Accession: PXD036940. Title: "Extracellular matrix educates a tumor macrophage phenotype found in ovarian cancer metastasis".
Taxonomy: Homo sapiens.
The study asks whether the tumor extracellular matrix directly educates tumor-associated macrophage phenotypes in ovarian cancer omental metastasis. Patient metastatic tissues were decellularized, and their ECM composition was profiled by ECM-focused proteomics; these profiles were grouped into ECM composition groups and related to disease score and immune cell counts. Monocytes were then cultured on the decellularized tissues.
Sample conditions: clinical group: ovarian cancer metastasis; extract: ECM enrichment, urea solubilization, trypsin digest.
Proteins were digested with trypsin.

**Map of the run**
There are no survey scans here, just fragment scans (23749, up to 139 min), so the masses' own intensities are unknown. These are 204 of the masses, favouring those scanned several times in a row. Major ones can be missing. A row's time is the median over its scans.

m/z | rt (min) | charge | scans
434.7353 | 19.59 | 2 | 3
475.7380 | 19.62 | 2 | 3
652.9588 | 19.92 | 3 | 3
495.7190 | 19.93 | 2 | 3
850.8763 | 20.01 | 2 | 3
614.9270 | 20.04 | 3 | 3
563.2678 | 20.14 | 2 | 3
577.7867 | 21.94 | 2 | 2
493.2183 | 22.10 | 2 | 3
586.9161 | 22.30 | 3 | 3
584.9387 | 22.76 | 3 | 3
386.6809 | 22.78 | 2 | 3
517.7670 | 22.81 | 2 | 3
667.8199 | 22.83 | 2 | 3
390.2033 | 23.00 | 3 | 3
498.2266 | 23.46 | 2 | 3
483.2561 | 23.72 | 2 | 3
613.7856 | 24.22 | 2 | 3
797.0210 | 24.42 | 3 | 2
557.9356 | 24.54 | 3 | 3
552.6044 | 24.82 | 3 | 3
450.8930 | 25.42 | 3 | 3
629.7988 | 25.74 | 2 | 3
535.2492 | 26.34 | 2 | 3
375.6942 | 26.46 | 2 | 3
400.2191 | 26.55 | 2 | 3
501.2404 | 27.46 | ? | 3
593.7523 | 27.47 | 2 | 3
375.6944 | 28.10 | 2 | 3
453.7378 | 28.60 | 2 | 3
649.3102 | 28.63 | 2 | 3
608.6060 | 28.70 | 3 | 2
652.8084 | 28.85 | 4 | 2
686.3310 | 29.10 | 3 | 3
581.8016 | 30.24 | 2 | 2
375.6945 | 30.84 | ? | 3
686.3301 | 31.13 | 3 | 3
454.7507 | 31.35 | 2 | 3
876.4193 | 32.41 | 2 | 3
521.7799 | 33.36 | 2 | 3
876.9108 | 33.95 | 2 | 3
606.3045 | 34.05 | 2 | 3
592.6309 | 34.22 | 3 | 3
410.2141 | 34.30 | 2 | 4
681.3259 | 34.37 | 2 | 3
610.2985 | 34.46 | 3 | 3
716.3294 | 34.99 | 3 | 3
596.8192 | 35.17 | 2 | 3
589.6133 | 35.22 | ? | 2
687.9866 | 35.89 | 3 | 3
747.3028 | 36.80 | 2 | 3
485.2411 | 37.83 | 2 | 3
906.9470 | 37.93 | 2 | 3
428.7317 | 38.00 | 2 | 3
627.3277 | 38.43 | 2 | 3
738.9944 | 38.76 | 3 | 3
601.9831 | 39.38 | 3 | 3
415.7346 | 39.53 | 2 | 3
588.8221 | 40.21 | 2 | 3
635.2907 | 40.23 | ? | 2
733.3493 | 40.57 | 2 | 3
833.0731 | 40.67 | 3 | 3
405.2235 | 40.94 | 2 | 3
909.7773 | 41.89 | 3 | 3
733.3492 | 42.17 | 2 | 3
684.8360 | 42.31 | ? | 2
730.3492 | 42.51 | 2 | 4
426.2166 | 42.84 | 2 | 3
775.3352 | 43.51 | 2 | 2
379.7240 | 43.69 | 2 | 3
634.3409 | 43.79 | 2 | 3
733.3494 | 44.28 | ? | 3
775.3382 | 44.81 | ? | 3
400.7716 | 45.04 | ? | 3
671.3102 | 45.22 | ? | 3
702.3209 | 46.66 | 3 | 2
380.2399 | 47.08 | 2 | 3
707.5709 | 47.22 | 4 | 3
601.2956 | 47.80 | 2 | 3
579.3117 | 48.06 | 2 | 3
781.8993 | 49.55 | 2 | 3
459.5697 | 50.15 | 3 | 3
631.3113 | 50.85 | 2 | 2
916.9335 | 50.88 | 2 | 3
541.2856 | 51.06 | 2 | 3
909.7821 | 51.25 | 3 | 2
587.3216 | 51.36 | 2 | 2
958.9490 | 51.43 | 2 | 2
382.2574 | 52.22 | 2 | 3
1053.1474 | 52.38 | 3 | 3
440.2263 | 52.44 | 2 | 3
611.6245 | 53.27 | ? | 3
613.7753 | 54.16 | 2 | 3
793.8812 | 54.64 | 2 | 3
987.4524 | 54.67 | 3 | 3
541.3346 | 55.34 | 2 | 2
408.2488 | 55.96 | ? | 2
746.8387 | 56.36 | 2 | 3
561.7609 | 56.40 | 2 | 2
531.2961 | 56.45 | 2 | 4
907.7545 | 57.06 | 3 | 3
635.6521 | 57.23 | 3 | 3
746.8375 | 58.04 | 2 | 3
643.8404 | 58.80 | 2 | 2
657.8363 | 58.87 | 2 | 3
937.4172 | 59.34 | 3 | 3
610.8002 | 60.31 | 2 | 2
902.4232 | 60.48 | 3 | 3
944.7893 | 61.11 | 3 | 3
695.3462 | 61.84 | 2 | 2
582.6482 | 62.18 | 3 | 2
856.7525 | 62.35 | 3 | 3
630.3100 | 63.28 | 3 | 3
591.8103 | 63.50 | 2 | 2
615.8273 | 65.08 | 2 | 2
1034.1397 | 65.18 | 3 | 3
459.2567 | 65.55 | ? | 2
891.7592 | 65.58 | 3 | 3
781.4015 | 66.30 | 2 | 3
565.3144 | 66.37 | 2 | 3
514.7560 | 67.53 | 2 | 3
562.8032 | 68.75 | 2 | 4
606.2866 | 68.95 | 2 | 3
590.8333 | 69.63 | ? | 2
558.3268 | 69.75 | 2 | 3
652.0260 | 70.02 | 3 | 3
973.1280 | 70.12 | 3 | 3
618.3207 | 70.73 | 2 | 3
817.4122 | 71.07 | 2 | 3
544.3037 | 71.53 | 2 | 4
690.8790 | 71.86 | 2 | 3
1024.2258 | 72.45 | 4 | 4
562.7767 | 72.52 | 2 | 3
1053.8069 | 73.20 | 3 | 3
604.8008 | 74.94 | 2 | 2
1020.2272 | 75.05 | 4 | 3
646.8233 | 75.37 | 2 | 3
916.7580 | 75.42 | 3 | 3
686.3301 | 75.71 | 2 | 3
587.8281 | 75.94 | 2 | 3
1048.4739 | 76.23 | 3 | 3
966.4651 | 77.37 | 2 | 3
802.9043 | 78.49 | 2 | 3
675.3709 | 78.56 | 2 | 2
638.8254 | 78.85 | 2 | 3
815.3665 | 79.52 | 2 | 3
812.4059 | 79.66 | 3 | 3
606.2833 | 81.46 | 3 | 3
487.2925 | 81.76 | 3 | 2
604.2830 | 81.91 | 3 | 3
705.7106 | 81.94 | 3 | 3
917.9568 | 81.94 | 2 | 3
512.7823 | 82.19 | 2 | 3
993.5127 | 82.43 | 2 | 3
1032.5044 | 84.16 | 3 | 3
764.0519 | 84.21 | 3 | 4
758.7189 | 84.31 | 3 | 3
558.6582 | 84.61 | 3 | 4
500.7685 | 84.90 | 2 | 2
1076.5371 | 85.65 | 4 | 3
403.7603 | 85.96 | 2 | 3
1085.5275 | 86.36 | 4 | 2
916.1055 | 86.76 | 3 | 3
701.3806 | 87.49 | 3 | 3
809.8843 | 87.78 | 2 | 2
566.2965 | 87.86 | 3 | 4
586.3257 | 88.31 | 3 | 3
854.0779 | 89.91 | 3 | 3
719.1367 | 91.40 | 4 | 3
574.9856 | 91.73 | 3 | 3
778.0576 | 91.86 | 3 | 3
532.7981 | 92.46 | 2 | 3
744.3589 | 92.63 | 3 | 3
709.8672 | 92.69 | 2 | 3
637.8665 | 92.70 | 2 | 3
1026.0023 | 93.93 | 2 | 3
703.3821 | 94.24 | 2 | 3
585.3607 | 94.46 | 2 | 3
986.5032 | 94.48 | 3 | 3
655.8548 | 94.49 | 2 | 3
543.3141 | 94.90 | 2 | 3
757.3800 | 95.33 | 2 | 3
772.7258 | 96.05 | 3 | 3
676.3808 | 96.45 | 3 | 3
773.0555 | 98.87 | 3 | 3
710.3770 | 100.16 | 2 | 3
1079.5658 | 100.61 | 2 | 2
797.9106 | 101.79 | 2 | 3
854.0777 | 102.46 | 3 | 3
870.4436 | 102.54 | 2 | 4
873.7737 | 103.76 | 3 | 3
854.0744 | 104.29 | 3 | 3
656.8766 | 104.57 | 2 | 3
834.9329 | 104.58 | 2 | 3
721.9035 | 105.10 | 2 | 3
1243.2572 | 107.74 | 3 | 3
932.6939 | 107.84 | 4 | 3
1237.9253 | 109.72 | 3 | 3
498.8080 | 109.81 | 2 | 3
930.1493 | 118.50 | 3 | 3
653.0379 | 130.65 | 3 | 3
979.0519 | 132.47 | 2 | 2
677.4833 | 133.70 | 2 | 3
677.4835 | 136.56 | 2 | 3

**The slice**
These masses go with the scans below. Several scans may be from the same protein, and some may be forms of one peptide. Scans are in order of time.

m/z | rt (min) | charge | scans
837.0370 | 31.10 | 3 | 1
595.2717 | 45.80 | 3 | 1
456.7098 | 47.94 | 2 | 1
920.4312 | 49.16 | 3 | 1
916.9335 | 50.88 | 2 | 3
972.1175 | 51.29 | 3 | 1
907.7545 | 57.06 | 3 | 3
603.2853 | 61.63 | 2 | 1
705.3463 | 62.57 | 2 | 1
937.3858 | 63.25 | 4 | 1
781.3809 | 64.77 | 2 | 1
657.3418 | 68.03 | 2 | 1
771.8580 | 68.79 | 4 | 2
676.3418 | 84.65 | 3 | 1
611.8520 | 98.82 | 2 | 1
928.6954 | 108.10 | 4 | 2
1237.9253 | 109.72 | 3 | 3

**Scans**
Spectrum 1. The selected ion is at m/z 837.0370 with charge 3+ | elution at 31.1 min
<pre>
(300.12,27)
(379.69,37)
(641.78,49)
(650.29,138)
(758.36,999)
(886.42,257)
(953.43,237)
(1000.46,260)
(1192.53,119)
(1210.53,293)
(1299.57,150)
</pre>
Leading candidate: GDAGPAGP(+15.99)KGEP(+15.99)GSP(+15.99)GENGAP(+15.99)GQMGPR, 0.15; alternatively GDAGP(+15.99)AGPKGEP(+15.99)GSP(+15.99)GENGAP(+15.99)GQMGPR, 0.15; alternatively other, 0.70
From: Collagen alpha-1(I) chain (COL1A1, P02452), if the peptide is right
Marked peaks (best match): 300.12 -> GEP(+15.99) internal, 379.69 -> y7++, 641.78 -> y13-NH3++, 650.29 -> y13++, 758.36 -> y7, 886.42 -> y9, 953.43 -> b11, 1000.46 -> y10, 1192.53 -> b14-H2O, 1210.53 -> b14, 1299.57 -> y13

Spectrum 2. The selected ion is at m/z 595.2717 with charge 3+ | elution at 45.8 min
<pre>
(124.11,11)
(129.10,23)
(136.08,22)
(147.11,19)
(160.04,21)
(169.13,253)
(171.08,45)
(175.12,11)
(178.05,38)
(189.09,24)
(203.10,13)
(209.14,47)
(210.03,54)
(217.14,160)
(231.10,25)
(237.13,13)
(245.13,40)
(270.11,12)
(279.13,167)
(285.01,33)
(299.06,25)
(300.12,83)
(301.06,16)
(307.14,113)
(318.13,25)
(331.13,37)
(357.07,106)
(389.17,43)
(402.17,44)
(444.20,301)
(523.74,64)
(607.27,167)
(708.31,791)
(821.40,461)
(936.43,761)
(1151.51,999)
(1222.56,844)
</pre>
Leading candidate: LMSTEASQN(+0.98)ITYHC(+57.02)K, 0.95
From: Collagen alpha-1(I) chain (COL1A1, P02452)
Marked peaks: 129.10 -> y1-H2O, 136.08 -> immonium Y, 147.11 -> y1, 171.08 -> ST-H2O internal, 189.09 -> ST internal, 203.10 -> TE-CO internal, 217.14 -> a2, 231.10 -> TE internal, 245.13 -> b2, 300.12 -> STE-H2O internal, 307.14 -> y2, 318.13 -> STE internal, 331.13 -> SQN(+0.98) internal, 389.17 -> STEA internal, 444.20 -> y3, 523.74 -> y8-H2O++, 607.27 -> y4, 708.31 -> y5, 821.40 -> y6, 936.43 -> y7, 1151.51 -> y9, 1222.56 -> y10

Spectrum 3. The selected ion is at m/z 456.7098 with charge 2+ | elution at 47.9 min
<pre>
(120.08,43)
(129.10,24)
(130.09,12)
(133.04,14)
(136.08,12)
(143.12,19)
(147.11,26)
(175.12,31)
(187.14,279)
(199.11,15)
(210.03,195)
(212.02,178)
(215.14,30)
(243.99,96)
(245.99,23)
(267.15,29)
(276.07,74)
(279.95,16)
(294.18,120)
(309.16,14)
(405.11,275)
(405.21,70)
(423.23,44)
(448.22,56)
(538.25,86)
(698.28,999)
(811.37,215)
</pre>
Leading candidate: TLC(+57.02)DEFK, 0.99
From: Albumin (ALB, P02769, Bos taurus), a common contaminant
Marked peaks: 120.08 -> immonium F, 129.10 -> y1-H2O, 130.09 -> y1-NH3, 133.04 -> immonium C(cam), 147.11 -> y1, 187.14 -> a2, 215.14 -> b2, 276.07 -> C(+57.02)D internal, 294.18 -> y2, 405.11 -> C(+57.02)DE internal, 405.21 -> y3-H2O, 423.23 -> y3, 538.25 -> y4, 698.28 -> y5, 811.37 -> y6

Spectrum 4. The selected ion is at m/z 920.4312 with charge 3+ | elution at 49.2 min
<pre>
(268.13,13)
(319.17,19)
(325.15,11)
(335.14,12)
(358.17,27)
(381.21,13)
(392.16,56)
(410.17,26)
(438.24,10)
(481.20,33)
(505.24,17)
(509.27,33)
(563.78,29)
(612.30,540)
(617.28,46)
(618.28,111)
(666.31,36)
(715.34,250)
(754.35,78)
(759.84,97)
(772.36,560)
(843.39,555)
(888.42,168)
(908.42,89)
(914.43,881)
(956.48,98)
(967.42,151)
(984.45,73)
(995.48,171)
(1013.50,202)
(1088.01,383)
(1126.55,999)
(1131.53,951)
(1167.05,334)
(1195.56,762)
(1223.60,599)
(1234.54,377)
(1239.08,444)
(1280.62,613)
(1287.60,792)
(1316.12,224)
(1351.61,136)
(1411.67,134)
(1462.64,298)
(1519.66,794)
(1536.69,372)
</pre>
Leading candidate: QGPSGASGERGPP(+15.99)GPMGPP(+15.99)GLAGPP(+15.99)GESGR, 0.70; alternatively other, 0.30
From: Collagen alpha-1(I) chain (COL1A1, P02452), if the peptide is right
Marked peaks: 268.13 -> GPP(+15.99) internal, 319.17 -> y3, 325.15 -> GPP(+15.99)G internal, 358.17 -> y7++, 381.21 -> PP(+15.99)GL internal, 410.17 -> b5-NH3, 481.20 -> b6-NH3, 505.24 -> y5, 509.27 -> PP(+15.99)GLAG internal, 563.78 -> y12++, 612.30 -> y13++, 618.28 -> y6, 666.31 -> b15-NH3++, 715.34 -> y7, 754.35 -> y8-H2O, 759.84 -> b17-H2O++, 772.36 -> y8, 843.39 -> y9, 888.42 -> y19++, 908.42 -> y20-NH3++, 914.43 -> p-H2O+++, 956.48 -> y10, 967.42 -> b11-NH3, 984.45 -> b11, 995.48 -> y11-H2O, 1013.50 -> y11, 1088.01 -> y23++, 1126.55 -> y12, 1131.53 -> y24++, 1167.05 -> y25++, 1195.56 -> y26++, 1223.60 -> y13, 1234.54 -> b14-NH3, 1239.08 -> y27++, 1280.62 -> y14, 1287.60 -> y28++, 1316.12 -> y29++, 1411.67 -> y15, 1462.64 -> b16-NH3, 1519.66 -> b17-NH3, 1536.69 -> b17

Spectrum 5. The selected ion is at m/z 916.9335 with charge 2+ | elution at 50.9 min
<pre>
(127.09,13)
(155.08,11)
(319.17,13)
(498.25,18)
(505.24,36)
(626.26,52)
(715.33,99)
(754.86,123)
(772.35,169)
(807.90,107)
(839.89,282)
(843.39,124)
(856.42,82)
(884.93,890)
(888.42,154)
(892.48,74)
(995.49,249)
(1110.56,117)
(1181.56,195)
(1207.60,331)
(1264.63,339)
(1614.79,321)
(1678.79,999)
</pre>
Leading candidate: GPP(+15.99)GPM(+15.99)GPPGLAGPP(+15.99)GESGR, 0.45; alternatively GPP(+15.99)GP(+15.99)MGPPGLAGPP(+15.99)GESGR, 0.20; alternatively other, 0.35
From: Collagen alpha-1(I) chain (COL1A1, P02452), if the peptide is right
Marked peaks (best match): 127.09 -> a2, 155.08 -> b2, 319.17 -> y3, 498.25 -> y11-H2O++, 505.24 -> y5, 626.26 -> b7, 715.33 -> y7, 754.86 -> y16++, 772.35 -> y8, 807.90 -> y18-CH4SO++, 839.89 -> y18++, 843.39 -> y9, 856.42 -> y19-CH4SO++, 884.93 -> p-CH4SO++, 888.42 -> y19++, 995.49 -> y11-H2O, 1110.56 -> y12, 1207.60 -> y13, 1264.63 -> y14, 1614.79 -> y18-CH4SO, 1678.79 -> y18

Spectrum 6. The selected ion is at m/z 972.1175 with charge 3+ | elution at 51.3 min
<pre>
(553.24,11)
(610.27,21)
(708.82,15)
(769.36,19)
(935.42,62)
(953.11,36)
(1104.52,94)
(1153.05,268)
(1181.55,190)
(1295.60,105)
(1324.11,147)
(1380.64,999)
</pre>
Leading candidate: GPP(+15.99)GPMGPPGLAGPP(+15.99)GESGREGAP(+15.99)GAEGSP(+15.99)GR, 0.35; alternatively other, 0.65
From: Collagen alpha-1(I) chain (COL1A1, P02452), if the peptide is right
Marked peaks: 553.24 -> b6, 610.27 -> b7, 708.82 -> y15++, 935.42 -> y20++, 953.11 -> y31+++, 1104.52 -> y24++, 1153.05 -> y25++, 1181.55 -> y26++, 1295.60 -> y28++, 1324.11 -> y29++, 1380.64 -> y30++

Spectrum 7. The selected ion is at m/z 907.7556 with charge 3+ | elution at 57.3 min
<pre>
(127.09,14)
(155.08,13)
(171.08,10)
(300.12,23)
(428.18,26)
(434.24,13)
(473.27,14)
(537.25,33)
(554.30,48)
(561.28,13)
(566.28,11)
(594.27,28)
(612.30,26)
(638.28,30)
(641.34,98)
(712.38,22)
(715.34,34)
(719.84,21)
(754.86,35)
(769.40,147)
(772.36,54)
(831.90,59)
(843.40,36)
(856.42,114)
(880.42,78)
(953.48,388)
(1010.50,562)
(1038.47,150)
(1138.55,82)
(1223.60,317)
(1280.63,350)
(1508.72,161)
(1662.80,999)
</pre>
Leading candidate: no confident match

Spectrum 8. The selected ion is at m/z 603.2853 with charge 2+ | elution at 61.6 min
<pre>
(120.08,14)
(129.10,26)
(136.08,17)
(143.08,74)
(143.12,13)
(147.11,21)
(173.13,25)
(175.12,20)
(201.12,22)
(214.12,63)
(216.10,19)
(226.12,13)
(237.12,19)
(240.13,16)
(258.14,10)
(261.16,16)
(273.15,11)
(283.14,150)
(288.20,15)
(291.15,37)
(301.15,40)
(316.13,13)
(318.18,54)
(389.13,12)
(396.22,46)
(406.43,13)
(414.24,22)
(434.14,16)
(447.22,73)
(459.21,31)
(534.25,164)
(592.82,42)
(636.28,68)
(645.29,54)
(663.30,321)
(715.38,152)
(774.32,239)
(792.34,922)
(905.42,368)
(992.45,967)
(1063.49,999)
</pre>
Leading candidate: (+43.01)-VASLEESEGNK, 0.80; alternatively other, 0.20
From: Cytoskeleton-associated protein 4 (CKAP4, Q07065), if the peptide is right
Marked peaks: 129.10 -> y1-H2O, 143.08 -> b1, 147.11 -> y1, 173.13 -> SL-CO internal, 201.12 -> SL internal, 214.12 -> b2, 261.16 -> y2, 273.15 -> a3, 283.14 -> b3-H2O, 301.15 -> b3, 318.18 -> y3, 396.22 -> b4-H2O, 414.24 -> b4, 447.22 -> y4, 459.21 -> SLEE internal, 534.25 -> y5, 645.29 -> y6-H2O, 663.30 -> y6, 774.32 -> y7-H2O, 792.34 -> y7, 905.42 -> y8, 992.45 -> y9, 1063.49 -> y10

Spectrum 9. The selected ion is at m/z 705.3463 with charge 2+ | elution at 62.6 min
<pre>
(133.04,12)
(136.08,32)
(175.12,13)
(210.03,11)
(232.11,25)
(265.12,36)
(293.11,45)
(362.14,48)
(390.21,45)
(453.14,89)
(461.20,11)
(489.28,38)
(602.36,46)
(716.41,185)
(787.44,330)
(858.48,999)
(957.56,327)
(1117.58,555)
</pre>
Leading candidate: YEC(+57.02)VAANLVGSAR, 0.99
From: Matrix-remodeling-associated protein 5 (MXRA5, Q9NR99)
Marked peaks: 133.04 -> immonium C(cam), 136.08 -> immonium Y, 175.12 -> y1, 265.12 -> a2, 293.11 -> b2, 390.21 -> y4, 453.14 -> b3, 489.28 -> y5, 602.36 -> y6, 716.41 -> y7, 787.44 -> y8, 858.48 -> y9, 957.56 -> y10, 1117.58 -> y11

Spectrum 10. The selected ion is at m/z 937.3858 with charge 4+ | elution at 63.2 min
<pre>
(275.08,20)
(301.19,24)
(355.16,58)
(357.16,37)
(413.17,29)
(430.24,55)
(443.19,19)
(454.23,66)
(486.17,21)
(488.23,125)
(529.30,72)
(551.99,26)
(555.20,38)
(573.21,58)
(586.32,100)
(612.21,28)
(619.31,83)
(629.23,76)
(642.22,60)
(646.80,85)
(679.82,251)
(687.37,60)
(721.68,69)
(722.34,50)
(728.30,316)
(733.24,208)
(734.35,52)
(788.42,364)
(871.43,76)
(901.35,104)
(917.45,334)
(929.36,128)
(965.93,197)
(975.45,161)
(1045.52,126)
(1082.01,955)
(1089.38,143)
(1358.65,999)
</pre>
Leading candidate: NC(+57.02)PGAEVPEGEC(+57.02)C(+57.02)PVC(+57.02)PDGSESPTDQETTGVEGPK, 0.90
From: Collagen alpha-1(I) chain (COL1A1, P02452)
Marked peaks: 275.08 -> b2, 301.19 -> y3, 355.16 -> PGAE internal, 357.16 -> C(+57.02)PV internal, 413.17 -> PEGE internal, 430.24 -> y4, 454.23 -> PGAEV internal, 529.30 -> y5, 586.32 -> y6, 612.21 -> b6-NH3, 629.23 -> b6, 679.82 -> y13++, 687.37 -> y7, 728.30 -> b7, 788.42 -> y8, 917.45 -> y9, 965.93 -> y19++, 1045.52 -> y10, 1358.65 -> y13

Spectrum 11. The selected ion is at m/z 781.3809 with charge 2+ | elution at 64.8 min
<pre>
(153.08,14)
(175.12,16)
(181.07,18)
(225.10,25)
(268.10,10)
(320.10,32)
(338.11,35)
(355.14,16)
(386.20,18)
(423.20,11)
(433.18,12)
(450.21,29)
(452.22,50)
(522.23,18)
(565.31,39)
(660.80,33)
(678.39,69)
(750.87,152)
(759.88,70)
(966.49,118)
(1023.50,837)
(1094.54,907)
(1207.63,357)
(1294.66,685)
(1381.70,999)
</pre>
Leading candidate: (+43.01)-HSSLAGC(+57.02)QIINYR, 0.90
From: Clathrin heavy chain 1 (CLTC, Q00610)
Marked peaks: 153.08 -> a1, 175.12 -> y1, 181.07 -> b1, 268.10 -> b2, 355.14 -> b3, 450.21 -> b4-H2O, 452.22 -> y3, 565.31 -> y4, 678.39 -> y5, 966.49 -> y7, 1023.50 -> y8, 1094.54 -> y9, 1207.63 -> y10, 1294.66 -> y11, 1381.70 -> y12

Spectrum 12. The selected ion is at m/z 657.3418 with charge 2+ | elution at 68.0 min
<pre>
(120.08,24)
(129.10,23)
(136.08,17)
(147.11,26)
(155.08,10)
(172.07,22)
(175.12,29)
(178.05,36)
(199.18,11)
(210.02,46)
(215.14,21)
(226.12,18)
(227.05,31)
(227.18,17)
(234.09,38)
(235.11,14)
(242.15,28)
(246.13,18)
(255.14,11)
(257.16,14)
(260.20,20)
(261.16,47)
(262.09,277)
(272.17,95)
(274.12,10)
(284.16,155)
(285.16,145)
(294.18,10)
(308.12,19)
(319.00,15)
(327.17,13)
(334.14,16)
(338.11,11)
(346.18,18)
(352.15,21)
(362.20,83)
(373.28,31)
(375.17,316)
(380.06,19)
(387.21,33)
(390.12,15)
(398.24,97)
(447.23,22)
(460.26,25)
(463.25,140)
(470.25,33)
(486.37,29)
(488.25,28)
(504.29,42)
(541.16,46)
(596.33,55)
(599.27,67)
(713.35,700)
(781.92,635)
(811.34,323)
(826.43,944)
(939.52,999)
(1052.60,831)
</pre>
Leading candidate: TC(+57.02)LLISYTTNK, 0.99
From: Cell division control protein 42 homolog (CDC42, P60953)
Marked peaks: 129.10 -> y1-H2O, 136.08 -> immonium Y, 147.11 -> y1, 199.18 -> LL-CO internal, 227.18 -> LL internal, 234.09 -> a2, 246.13 -> C(+57.02)L-CO internal, 261.16 -> y2, 262.09 -> b2, 274.12 -> C(+57.02)L internal, 334.14 -> SYT-H2O internal, 352.15 -> SYT internal, 362.20 -> y3, 375.17 -> b3, 387.21 -> C(+57.02)LL internal, 460.26 -> a4, 463.25 -> y4, 488.25 -> b4, 713.35 -> y6, 826.43 -> y7, 939.52 -> y8, 1052.60 -> y9

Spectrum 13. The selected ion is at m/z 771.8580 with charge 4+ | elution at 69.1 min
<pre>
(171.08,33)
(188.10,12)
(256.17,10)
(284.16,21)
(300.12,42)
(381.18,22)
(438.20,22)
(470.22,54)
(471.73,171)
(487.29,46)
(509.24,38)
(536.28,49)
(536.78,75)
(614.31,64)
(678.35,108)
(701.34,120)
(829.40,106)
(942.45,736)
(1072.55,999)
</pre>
Leading candidate: GLP(+15.99)GPP(+15.99)GAPGPQGFQGPP(+15.99)GEP(+15.99)GEP(+15.99)GASGPMGPR, 0.15; alternatively GLP(+15.99)GPP(+15.99)GAP(+15.99)GPQGFQGPPGEP(+15.99)GEP(+15.99)GASGPMGPR, 0.15; alternatively other, 0.70
From: Collagen alpha-1(I) chain (COL1A1, P02452), if the peptide is right
Marked peaks (best match): 171.08 -> P(+15.99)G internal, 256.17 -> a3, 284.16 -> b3, 300.12 -> P(+15.99)GE internal, 381.18 -> P(+15.99)GPP(+15.99) internal, 438.20 -> P(+15.99)GPP(+15.99)G internal, 471.73 -> y10++, 509.24 -> P(+15.99)GPP(+15.99)GA internal, 614.31 -> y6, 701.34 -> y7, 829.40 -> y9, 942.45 -> y10

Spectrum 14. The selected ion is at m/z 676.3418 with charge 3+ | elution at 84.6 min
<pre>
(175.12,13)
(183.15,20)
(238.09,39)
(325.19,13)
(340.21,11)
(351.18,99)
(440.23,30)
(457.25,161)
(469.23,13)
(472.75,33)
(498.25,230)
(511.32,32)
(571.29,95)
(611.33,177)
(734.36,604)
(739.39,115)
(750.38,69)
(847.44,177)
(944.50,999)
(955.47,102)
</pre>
Leading candidate: (+43.01)-GHLFLQTDQPIYNPGQR, 0.90
From: Complement C4-A (C4A, P0C0L4) (or a close relative)
Marked peaks: 175.12 -> y1, 238.09 -> b2, 351.18 -> b3, 440.23 -> y4-NH3, 457.25 -> y4, 469.23 -> b8-H2O++, 472.75 -> y8++, 498.25 -> b4, 571.29 -> y5, 611.33 -> b5, 734.36 -> y6, 739.39 -> b6, 847.44 -> y7, 944.50 -> y8, 955.47 -> b8

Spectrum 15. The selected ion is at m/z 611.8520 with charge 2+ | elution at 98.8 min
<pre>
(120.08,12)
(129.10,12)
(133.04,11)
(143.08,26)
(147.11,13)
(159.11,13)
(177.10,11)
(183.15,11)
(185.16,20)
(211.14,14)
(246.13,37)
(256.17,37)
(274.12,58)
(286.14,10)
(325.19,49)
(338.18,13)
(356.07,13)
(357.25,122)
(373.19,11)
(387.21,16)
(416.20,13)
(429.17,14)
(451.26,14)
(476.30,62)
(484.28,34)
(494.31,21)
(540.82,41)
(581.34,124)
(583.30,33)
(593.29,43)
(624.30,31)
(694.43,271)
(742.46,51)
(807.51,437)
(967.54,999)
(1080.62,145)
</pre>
Leading candidate: (+43.01)-VIC(+57.02)ILSHPIK, 0.85; alternatively other, 0.15
From: Rab GDP dissociation inhibitor beta (GDI2, P50395)
Marked peaks: 129.10 -> y1-H2O, 133.04 -> immonium C(cam), 143.08 -> b1, 147.11 -> y1, 183.15 -> PI-CO internal, 211.14 -> PI internal, 246.13 -> IC(+57.02)-CO internal, 256.17 -> b2, 274.12 -> IC(+57.02) internal, 338.18 -> LSH internal, 357.25 -> y3, 387.21 -> IC(+57.02)I internal, 416.20 -> b3, 451.26 -> ILSH internal, 476.30 -> y4-H2O, 484.28 -> y8++, 494.31 -> y4, 540.82 -> y9++, 581.34 -> y5, 694.43 -> y6, 807.51 -> y7, 967.54 -> y8, 1080.62 -> y9

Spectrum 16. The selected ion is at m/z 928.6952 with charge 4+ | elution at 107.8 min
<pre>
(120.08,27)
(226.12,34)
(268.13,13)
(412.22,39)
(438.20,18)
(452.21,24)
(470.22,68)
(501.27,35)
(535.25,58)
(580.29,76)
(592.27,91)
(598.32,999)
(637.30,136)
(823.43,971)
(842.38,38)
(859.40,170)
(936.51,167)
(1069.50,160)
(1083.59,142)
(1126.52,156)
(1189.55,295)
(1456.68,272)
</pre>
Leading candidate: TGDAGPVGP(+15.99)P(+15.99)GPPGP(+15.99)PGP(+15.99)PGPPSAGFDFSFLPQPPQEK, 0.15; alternatively TGDAGPVGP(+15.99)PGPP(+15.99)GP(+15.99)PGP(+15.99)PGPPSAGFDFSFLPQPPQEK, 0.15; alternatively other, 0.70
From: Collagen alpha-1(I) chain (COL1A1, P02452), if the peptide is right
Marked peaks (best match): 120.08 -> immonium F, 226.12 -> PQ internal, 268.13 -> P(+15.99)GP internal, 412.22 -> y7++, 452.21 -> PPQE internal, 501.27 -> y4, 535.25 -> P(+15.99)P(+15.99)GPPG internal, 598.32 -> y5, 637.30 -> b8-H2O, 823.43 -> y7, 936.51 -> y8, 1083.59 -> y9, 1189.55 -> b14, 1456.68 -> b17

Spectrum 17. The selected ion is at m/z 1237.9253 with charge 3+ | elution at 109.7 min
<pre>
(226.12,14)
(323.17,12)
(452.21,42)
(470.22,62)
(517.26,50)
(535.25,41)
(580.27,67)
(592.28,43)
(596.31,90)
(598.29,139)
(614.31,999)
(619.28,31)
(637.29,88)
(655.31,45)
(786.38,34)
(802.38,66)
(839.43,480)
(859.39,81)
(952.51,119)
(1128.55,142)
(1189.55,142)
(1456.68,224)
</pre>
Leading candidate: TGDAGPVGPP(+15.99)GPP(+15.99)GP(+15.99)PGPPGPPSAGFDFSFLPQPP(+15.99)QEK, 0.15; alternatively TGDAGPVGP(+15.99)P(+15.99)GPPGPP(+15.99)GPPGPPSAGFDFSFLPQPP(+15.99)QEK, 0.15; alternatively other, 0.70
From: Collagen alpha-1(I) chain (COL1A1, P02452), if the peptide is right
Marked peaks (best match): 226.12 -> PQ internal, 323.17 -> PQP internal, 517.26 -> y4, 535.25 -> PP(+15.99)GPP(+15.99)G internal, 580.27 -> b7-H2O, 596.31 -> y5-H2O, 598.29 -> b7, 614.31 -> y5, 637.29 -> b8-H2O, 655.31 -> b8, 839.43 -> y7, 952.51 -> y8, 1128.55 -> y21++, 1189.55 -> b14, 1456.68 -> b17

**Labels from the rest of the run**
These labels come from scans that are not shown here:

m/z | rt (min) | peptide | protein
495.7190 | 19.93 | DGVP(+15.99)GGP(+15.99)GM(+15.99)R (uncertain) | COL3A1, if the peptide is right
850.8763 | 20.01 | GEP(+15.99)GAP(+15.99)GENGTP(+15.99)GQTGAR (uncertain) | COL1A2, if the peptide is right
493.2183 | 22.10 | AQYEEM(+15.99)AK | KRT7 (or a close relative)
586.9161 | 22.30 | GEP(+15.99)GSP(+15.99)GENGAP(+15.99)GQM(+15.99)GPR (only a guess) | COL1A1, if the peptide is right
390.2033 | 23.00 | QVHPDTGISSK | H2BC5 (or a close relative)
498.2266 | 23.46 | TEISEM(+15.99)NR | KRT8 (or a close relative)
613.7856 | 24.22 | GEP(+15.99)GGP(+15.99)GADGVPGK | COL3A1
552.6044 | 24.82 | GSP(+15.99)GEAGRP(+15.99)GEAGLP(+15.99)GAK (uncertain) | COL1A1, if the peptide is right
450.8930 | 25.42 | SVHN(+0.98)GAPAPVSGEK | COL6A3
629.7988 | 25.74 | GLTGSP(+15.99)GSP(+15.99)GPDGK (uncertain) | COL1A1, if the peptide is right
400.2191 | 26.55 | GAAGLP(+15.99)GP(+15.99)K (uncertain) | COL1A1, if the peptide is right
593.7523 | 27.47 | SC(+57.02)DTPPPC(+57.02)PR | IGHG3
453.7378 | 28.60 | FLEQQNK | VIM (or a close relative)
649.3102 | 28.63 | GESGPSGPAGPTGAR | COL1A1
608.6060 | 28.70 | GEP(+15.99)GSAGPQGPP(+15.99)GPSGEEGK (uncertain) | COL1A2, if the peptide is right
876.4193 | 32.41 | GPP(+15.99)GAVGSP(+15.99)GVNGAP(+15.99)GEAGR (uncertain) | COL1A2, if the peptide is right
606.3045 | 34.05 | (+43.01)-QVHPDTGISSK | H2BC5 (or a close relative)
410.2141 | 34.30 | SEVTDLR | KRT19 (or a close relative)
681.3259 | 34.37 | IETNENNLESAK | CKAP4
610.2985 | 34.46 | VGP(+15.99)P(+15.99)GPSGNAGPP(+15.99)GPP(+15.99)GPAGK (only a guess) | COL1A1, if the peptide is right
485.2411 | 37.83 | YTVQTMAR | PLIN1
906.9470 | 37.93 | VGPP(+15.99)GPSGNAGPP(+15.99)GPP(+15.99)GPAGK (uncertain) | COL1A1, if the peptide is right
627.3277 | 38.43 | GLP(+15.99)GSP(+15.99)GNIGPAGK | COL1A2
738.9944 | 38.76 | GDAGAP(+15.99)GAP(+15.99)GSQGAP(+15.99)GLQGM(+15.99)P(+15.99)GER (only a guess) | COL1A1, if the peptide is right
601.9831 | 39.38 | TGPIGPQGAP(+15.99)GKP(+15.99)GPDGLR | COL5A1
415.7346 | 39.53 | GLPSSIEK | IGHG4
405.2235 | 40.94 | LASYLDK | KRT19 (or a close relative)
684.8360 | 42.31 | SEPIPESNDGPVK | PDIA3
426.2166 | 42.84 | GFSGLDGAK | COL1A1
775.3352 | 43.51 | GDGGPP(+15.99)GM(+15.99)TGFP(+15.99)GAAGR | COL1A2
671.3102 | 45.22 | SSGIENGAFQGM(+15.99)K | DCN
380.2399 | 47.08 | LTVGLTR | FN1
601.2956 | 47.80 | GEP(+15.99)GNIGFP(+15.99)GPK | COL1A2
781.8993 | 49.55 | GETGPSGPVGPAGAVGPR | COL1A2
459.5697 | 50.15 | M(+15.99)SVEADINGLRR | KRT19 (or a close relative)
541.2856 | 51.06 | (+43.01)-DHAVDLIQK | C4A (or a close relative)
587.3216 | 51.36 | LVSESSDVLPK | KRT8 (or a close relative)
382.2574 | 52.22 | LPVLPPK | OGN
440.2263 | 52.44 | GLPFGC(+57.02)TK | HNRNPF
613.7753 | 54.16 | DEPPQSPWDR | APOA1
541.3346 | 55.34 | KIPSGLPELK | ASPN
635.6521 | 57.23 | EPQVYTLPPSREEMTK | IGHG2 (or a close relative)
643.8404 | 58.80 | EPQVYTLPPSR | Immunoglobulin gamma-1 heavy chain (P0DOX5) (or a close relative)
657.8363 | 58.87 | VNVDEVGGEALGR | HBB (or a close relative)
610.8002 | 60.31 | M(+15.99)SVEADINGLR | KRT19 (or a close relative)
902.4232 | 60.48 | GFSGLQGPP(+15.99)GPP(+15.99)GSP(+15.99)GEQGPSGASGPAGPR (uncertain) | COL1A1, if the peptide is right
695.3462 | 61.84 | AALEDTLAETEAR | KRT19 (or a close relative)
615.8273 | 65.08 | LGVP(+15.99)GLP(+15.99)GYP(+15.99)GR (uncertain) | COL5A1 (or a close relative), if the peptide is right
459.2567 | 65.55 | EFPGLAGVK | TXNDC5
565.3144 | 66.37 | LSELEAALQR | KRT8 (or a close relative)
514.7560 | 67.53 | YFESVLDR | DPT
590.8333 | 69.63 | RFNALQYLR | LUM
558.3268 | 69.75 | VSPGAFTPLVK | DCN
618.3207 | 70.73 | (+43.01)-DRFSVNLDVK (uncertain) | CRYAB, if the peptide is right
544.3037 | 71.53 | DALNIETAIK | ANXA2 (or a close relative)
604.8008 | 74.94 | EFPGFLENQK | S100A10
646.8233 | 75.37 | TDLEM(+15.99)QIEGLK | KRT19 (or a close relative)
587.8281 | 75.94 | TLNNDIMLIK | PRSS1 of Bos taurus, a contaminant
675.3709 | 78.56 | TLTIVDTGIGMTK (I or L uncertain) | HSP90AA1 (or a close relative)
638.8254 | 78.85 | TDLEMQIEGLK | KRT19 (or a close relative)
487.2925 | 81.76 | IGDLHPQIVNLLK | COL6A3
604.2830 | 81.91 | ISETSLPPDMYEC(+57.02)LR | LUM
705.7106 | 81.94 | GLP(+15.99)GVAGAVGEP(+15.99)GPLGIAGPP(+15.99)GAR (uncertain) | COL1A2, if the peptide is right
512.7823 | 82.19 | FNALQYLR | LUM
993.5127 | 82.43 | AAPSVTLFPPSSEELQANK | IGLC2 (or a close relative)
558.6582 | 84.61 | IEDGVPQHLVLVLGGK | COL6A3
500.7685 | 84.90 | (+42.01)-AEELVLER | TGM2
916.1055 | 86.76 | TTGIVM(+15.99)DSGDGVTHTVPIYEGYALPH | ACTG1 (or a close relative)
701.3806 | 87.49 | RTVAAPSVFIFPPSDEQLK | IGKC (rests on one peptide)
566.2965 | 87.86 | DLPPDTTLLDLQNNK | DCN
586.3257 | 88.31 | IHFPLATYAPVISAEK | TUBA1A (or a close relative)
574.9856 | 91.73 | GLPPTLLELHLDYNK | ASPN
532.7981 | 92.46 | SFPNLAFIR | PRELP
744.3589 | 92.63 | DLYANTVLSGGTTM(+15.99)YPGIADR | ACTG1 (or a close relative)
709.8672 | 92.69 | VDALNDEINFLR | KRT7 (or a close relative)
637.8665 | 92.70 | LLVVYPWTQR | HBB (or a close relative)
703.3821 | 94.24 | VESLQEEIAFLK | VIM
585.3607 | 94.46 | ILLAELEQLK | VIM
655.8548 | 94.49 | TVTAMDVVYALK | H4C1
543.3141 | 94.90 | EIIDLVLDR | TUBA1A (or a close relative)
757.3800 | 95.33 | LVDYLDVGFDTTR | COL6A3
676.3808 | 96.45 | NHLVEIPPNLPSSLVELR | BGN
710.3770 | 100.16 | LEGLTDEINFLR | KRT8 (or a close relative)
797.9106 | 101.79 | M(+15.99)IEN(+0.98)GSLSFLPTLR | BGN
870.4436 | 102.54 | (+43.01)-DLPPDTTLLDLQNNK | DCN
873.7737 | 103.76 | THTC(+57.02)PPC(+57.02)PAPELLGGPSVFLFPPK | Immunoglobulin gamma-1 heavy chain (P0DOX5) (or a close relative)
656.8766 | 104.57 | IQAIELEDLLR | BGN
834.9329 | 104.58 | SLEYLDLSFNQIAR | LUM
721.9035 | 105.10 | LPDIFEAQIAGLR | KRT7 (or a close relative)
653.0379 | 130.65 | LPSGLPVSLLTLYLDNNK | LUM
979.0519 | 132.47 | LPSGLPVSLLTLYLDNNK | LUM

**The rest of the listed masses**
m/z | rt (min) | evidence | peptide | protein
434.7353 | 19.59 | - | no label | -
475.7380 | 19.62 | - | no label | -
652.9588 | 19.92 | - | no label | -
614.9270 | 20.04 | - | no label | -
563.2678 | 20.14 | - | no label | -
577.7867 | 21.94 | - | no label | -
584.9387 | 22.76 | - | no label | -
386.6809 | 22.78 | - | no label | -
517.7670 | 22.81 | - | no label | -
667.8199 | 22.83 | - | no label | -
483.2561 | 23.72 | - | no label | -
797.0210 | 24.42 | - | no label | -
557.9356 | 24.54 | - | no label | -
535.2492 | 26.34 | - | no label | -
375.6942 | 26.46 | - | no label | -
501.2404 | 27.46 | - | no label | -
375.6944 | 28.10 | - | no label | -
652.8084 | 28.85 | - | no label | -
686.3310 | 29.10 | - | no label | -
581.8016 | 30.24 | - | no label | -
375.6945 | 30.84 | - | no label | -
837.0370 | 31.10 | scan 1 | GDAGPAGP(+15.99)KGEP(+15.99)GSP(+15.99)GENGAP(+15.99)GQMGPR (only a guess) | COL1A1, if the peptide is right
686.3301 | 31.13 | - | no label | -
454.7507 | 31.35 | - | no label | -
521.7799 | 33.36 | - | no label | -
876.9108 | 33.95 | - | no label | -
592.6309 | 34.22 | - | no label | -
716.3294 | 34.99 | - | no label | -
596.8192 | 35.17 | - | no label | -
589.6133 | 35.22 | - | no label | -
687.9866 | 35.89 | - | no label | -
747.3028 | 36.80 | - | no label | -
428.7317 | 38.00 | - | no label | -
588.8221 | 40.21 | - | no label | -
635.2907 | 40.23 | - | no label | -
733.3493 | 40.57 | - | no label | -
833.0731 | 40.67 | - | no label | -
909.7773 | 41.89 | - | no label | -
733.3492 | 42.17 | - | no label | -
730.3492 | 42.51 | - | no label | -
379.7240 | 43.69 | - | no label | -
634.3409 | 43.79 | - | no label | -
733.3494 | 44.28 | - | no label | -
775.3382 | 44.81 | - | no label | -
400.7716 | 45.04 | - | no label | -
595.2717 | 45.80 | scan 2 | LMSTEASQN(+0.98)ITYHC(+57.02)K | COL1A1
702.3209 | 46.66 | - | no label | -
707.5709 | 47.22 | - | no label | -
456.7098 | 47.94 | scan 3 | TLC(+57.02)DEFK | ALB of Bos taurus, a contaminant
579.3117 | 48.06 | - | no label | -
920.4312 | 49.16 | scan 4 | QGPSGASGERGPP(+15.99)GPMGPP(+15.99)GLAGPP(+15.99)GESGR (uncertain) | COL1A1, if the peptide is right
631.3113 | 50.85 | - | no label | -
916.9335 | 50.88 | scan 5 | GPP(+15.99)GPM(+15.99)GPPGLAGPP(+15.99)GESGR (only a guess) | COL1A1, if the peptide is right
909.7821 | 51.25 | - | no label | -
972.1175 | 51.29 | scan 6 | GPP(+15.99)GPMGPPGLAGPP(+15.99)GESGREGAP(+15.99)GAEGSP(+15.99)GR (only a guess) | COL1A1, if the peptide is right
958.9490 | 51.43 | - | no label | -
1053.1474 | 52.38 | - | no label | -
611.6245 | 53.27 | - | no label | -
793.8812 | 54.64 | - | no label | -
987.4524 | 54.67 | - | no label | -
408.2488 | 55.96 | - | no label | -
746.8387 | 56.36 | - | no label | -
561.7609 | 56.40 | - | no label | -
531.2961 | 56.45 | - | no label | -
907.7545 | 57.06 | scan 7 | no label | -
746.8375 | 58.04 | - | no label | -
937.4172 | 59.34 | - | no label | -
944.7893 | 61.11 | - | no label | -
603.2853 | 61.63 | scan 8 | (+43.01)-VASLEESEGNK (uncertain) | CKAP4, if the peptide is right
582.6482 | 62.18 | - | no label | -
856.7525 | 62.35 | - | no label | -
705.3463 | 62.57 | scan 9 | YEC(+57.02)VAANLVGSAR | MXRA5
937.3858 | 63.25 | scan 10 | NC(+57.02)PGAEVPEGEC(+57.02)C(+57.02)PVC(+57.02)PDGSESPTDQETTGVEGPK | COL1A1
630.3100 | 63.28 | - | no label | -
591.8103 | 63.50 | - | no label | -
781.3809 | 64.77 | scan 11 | (+43.01)-HSSLAGC(+57.02)QIINYR | CLTC
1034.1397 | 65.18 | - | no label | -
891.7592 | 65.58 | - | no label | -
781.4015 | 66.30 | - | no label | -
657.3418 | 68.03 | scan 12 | TC(+57.02)LLISYTTNK | CDC42
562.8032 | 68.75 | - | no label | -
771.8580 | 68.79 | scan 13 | GLP(+15.99)GPP(+15.99)GAPGPQGFQGPP(+15.99)GEP(+15.99)GEP(+15.99)GASGPMGPR (only a guess) | COL1A1, if the peptide is right
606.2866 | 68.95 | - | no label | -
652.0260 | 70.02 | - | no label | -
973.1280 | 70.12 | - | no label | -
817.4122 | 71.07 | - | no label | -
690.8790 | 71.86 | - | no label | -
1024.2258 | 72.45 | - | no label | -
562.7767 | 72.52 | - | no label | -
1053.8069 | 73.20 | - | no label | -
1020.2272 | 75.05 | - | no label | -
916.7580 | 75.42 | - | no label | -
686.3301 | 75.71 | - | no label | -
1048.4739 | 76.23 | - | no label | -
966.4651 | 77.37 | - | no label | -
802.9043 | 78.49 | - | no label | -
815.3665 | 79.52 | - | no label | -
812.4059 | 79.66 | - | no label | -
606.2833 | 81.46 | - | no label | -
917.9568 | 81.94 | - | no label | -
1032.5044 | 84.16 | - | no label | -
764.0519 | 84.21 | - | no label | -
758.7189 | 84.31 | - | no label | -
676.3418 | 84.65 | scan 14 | (+43.01)-GHLFLQTDQPIYNPGQR | C4A (or a close relative)
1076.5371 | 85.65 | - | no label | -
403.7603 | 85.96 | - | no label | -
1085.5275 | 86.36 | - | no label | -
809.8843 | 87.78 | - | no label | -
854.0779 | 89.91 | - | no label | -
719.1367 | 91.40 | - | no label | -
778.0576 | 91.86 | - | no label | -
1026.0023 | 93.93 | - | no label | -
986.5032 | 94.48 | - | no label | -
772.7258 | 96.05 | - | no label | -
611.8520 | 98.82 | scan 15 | (+43.01)-VIC(+57.02)ILSHPIK | GDI2
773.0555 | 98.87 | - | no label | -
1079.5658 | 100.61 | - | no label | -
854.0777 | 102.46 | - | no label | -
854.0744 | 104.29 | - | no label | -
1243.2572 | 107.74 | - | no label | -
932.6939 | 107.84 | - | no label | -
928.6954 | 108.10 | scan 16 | TGDAGPVGP(+15.99)P(+15.99)GPPGP(+15.99)PGP(+15.99)PGPPSAGFDFSFLPQPPQEK (only a guess) | COL1A1, if the peptide is right
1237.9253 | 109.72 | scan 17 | TGDAGPVGPP(+15.99)GPP(+15.99)GP(+15.99)PGPPGPPSAGFDFSFLPQPP(+15.99)QEK (only a guess) | COL1A1, if the peptide is right
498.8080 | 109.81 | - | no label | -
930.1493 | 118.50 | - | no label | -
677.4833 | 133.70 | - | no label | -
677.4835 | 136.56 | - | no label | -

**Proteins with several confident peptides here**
- Scans 2 and 10: 2 peptides of Collagen alpha-1(I) chain (COL1A1, P02452). These scans cover residues 80-114 and 1357-1371 of its 1464 residues. Scans 1, 4, 5, 6, 13, 16 and 17 may belong here too.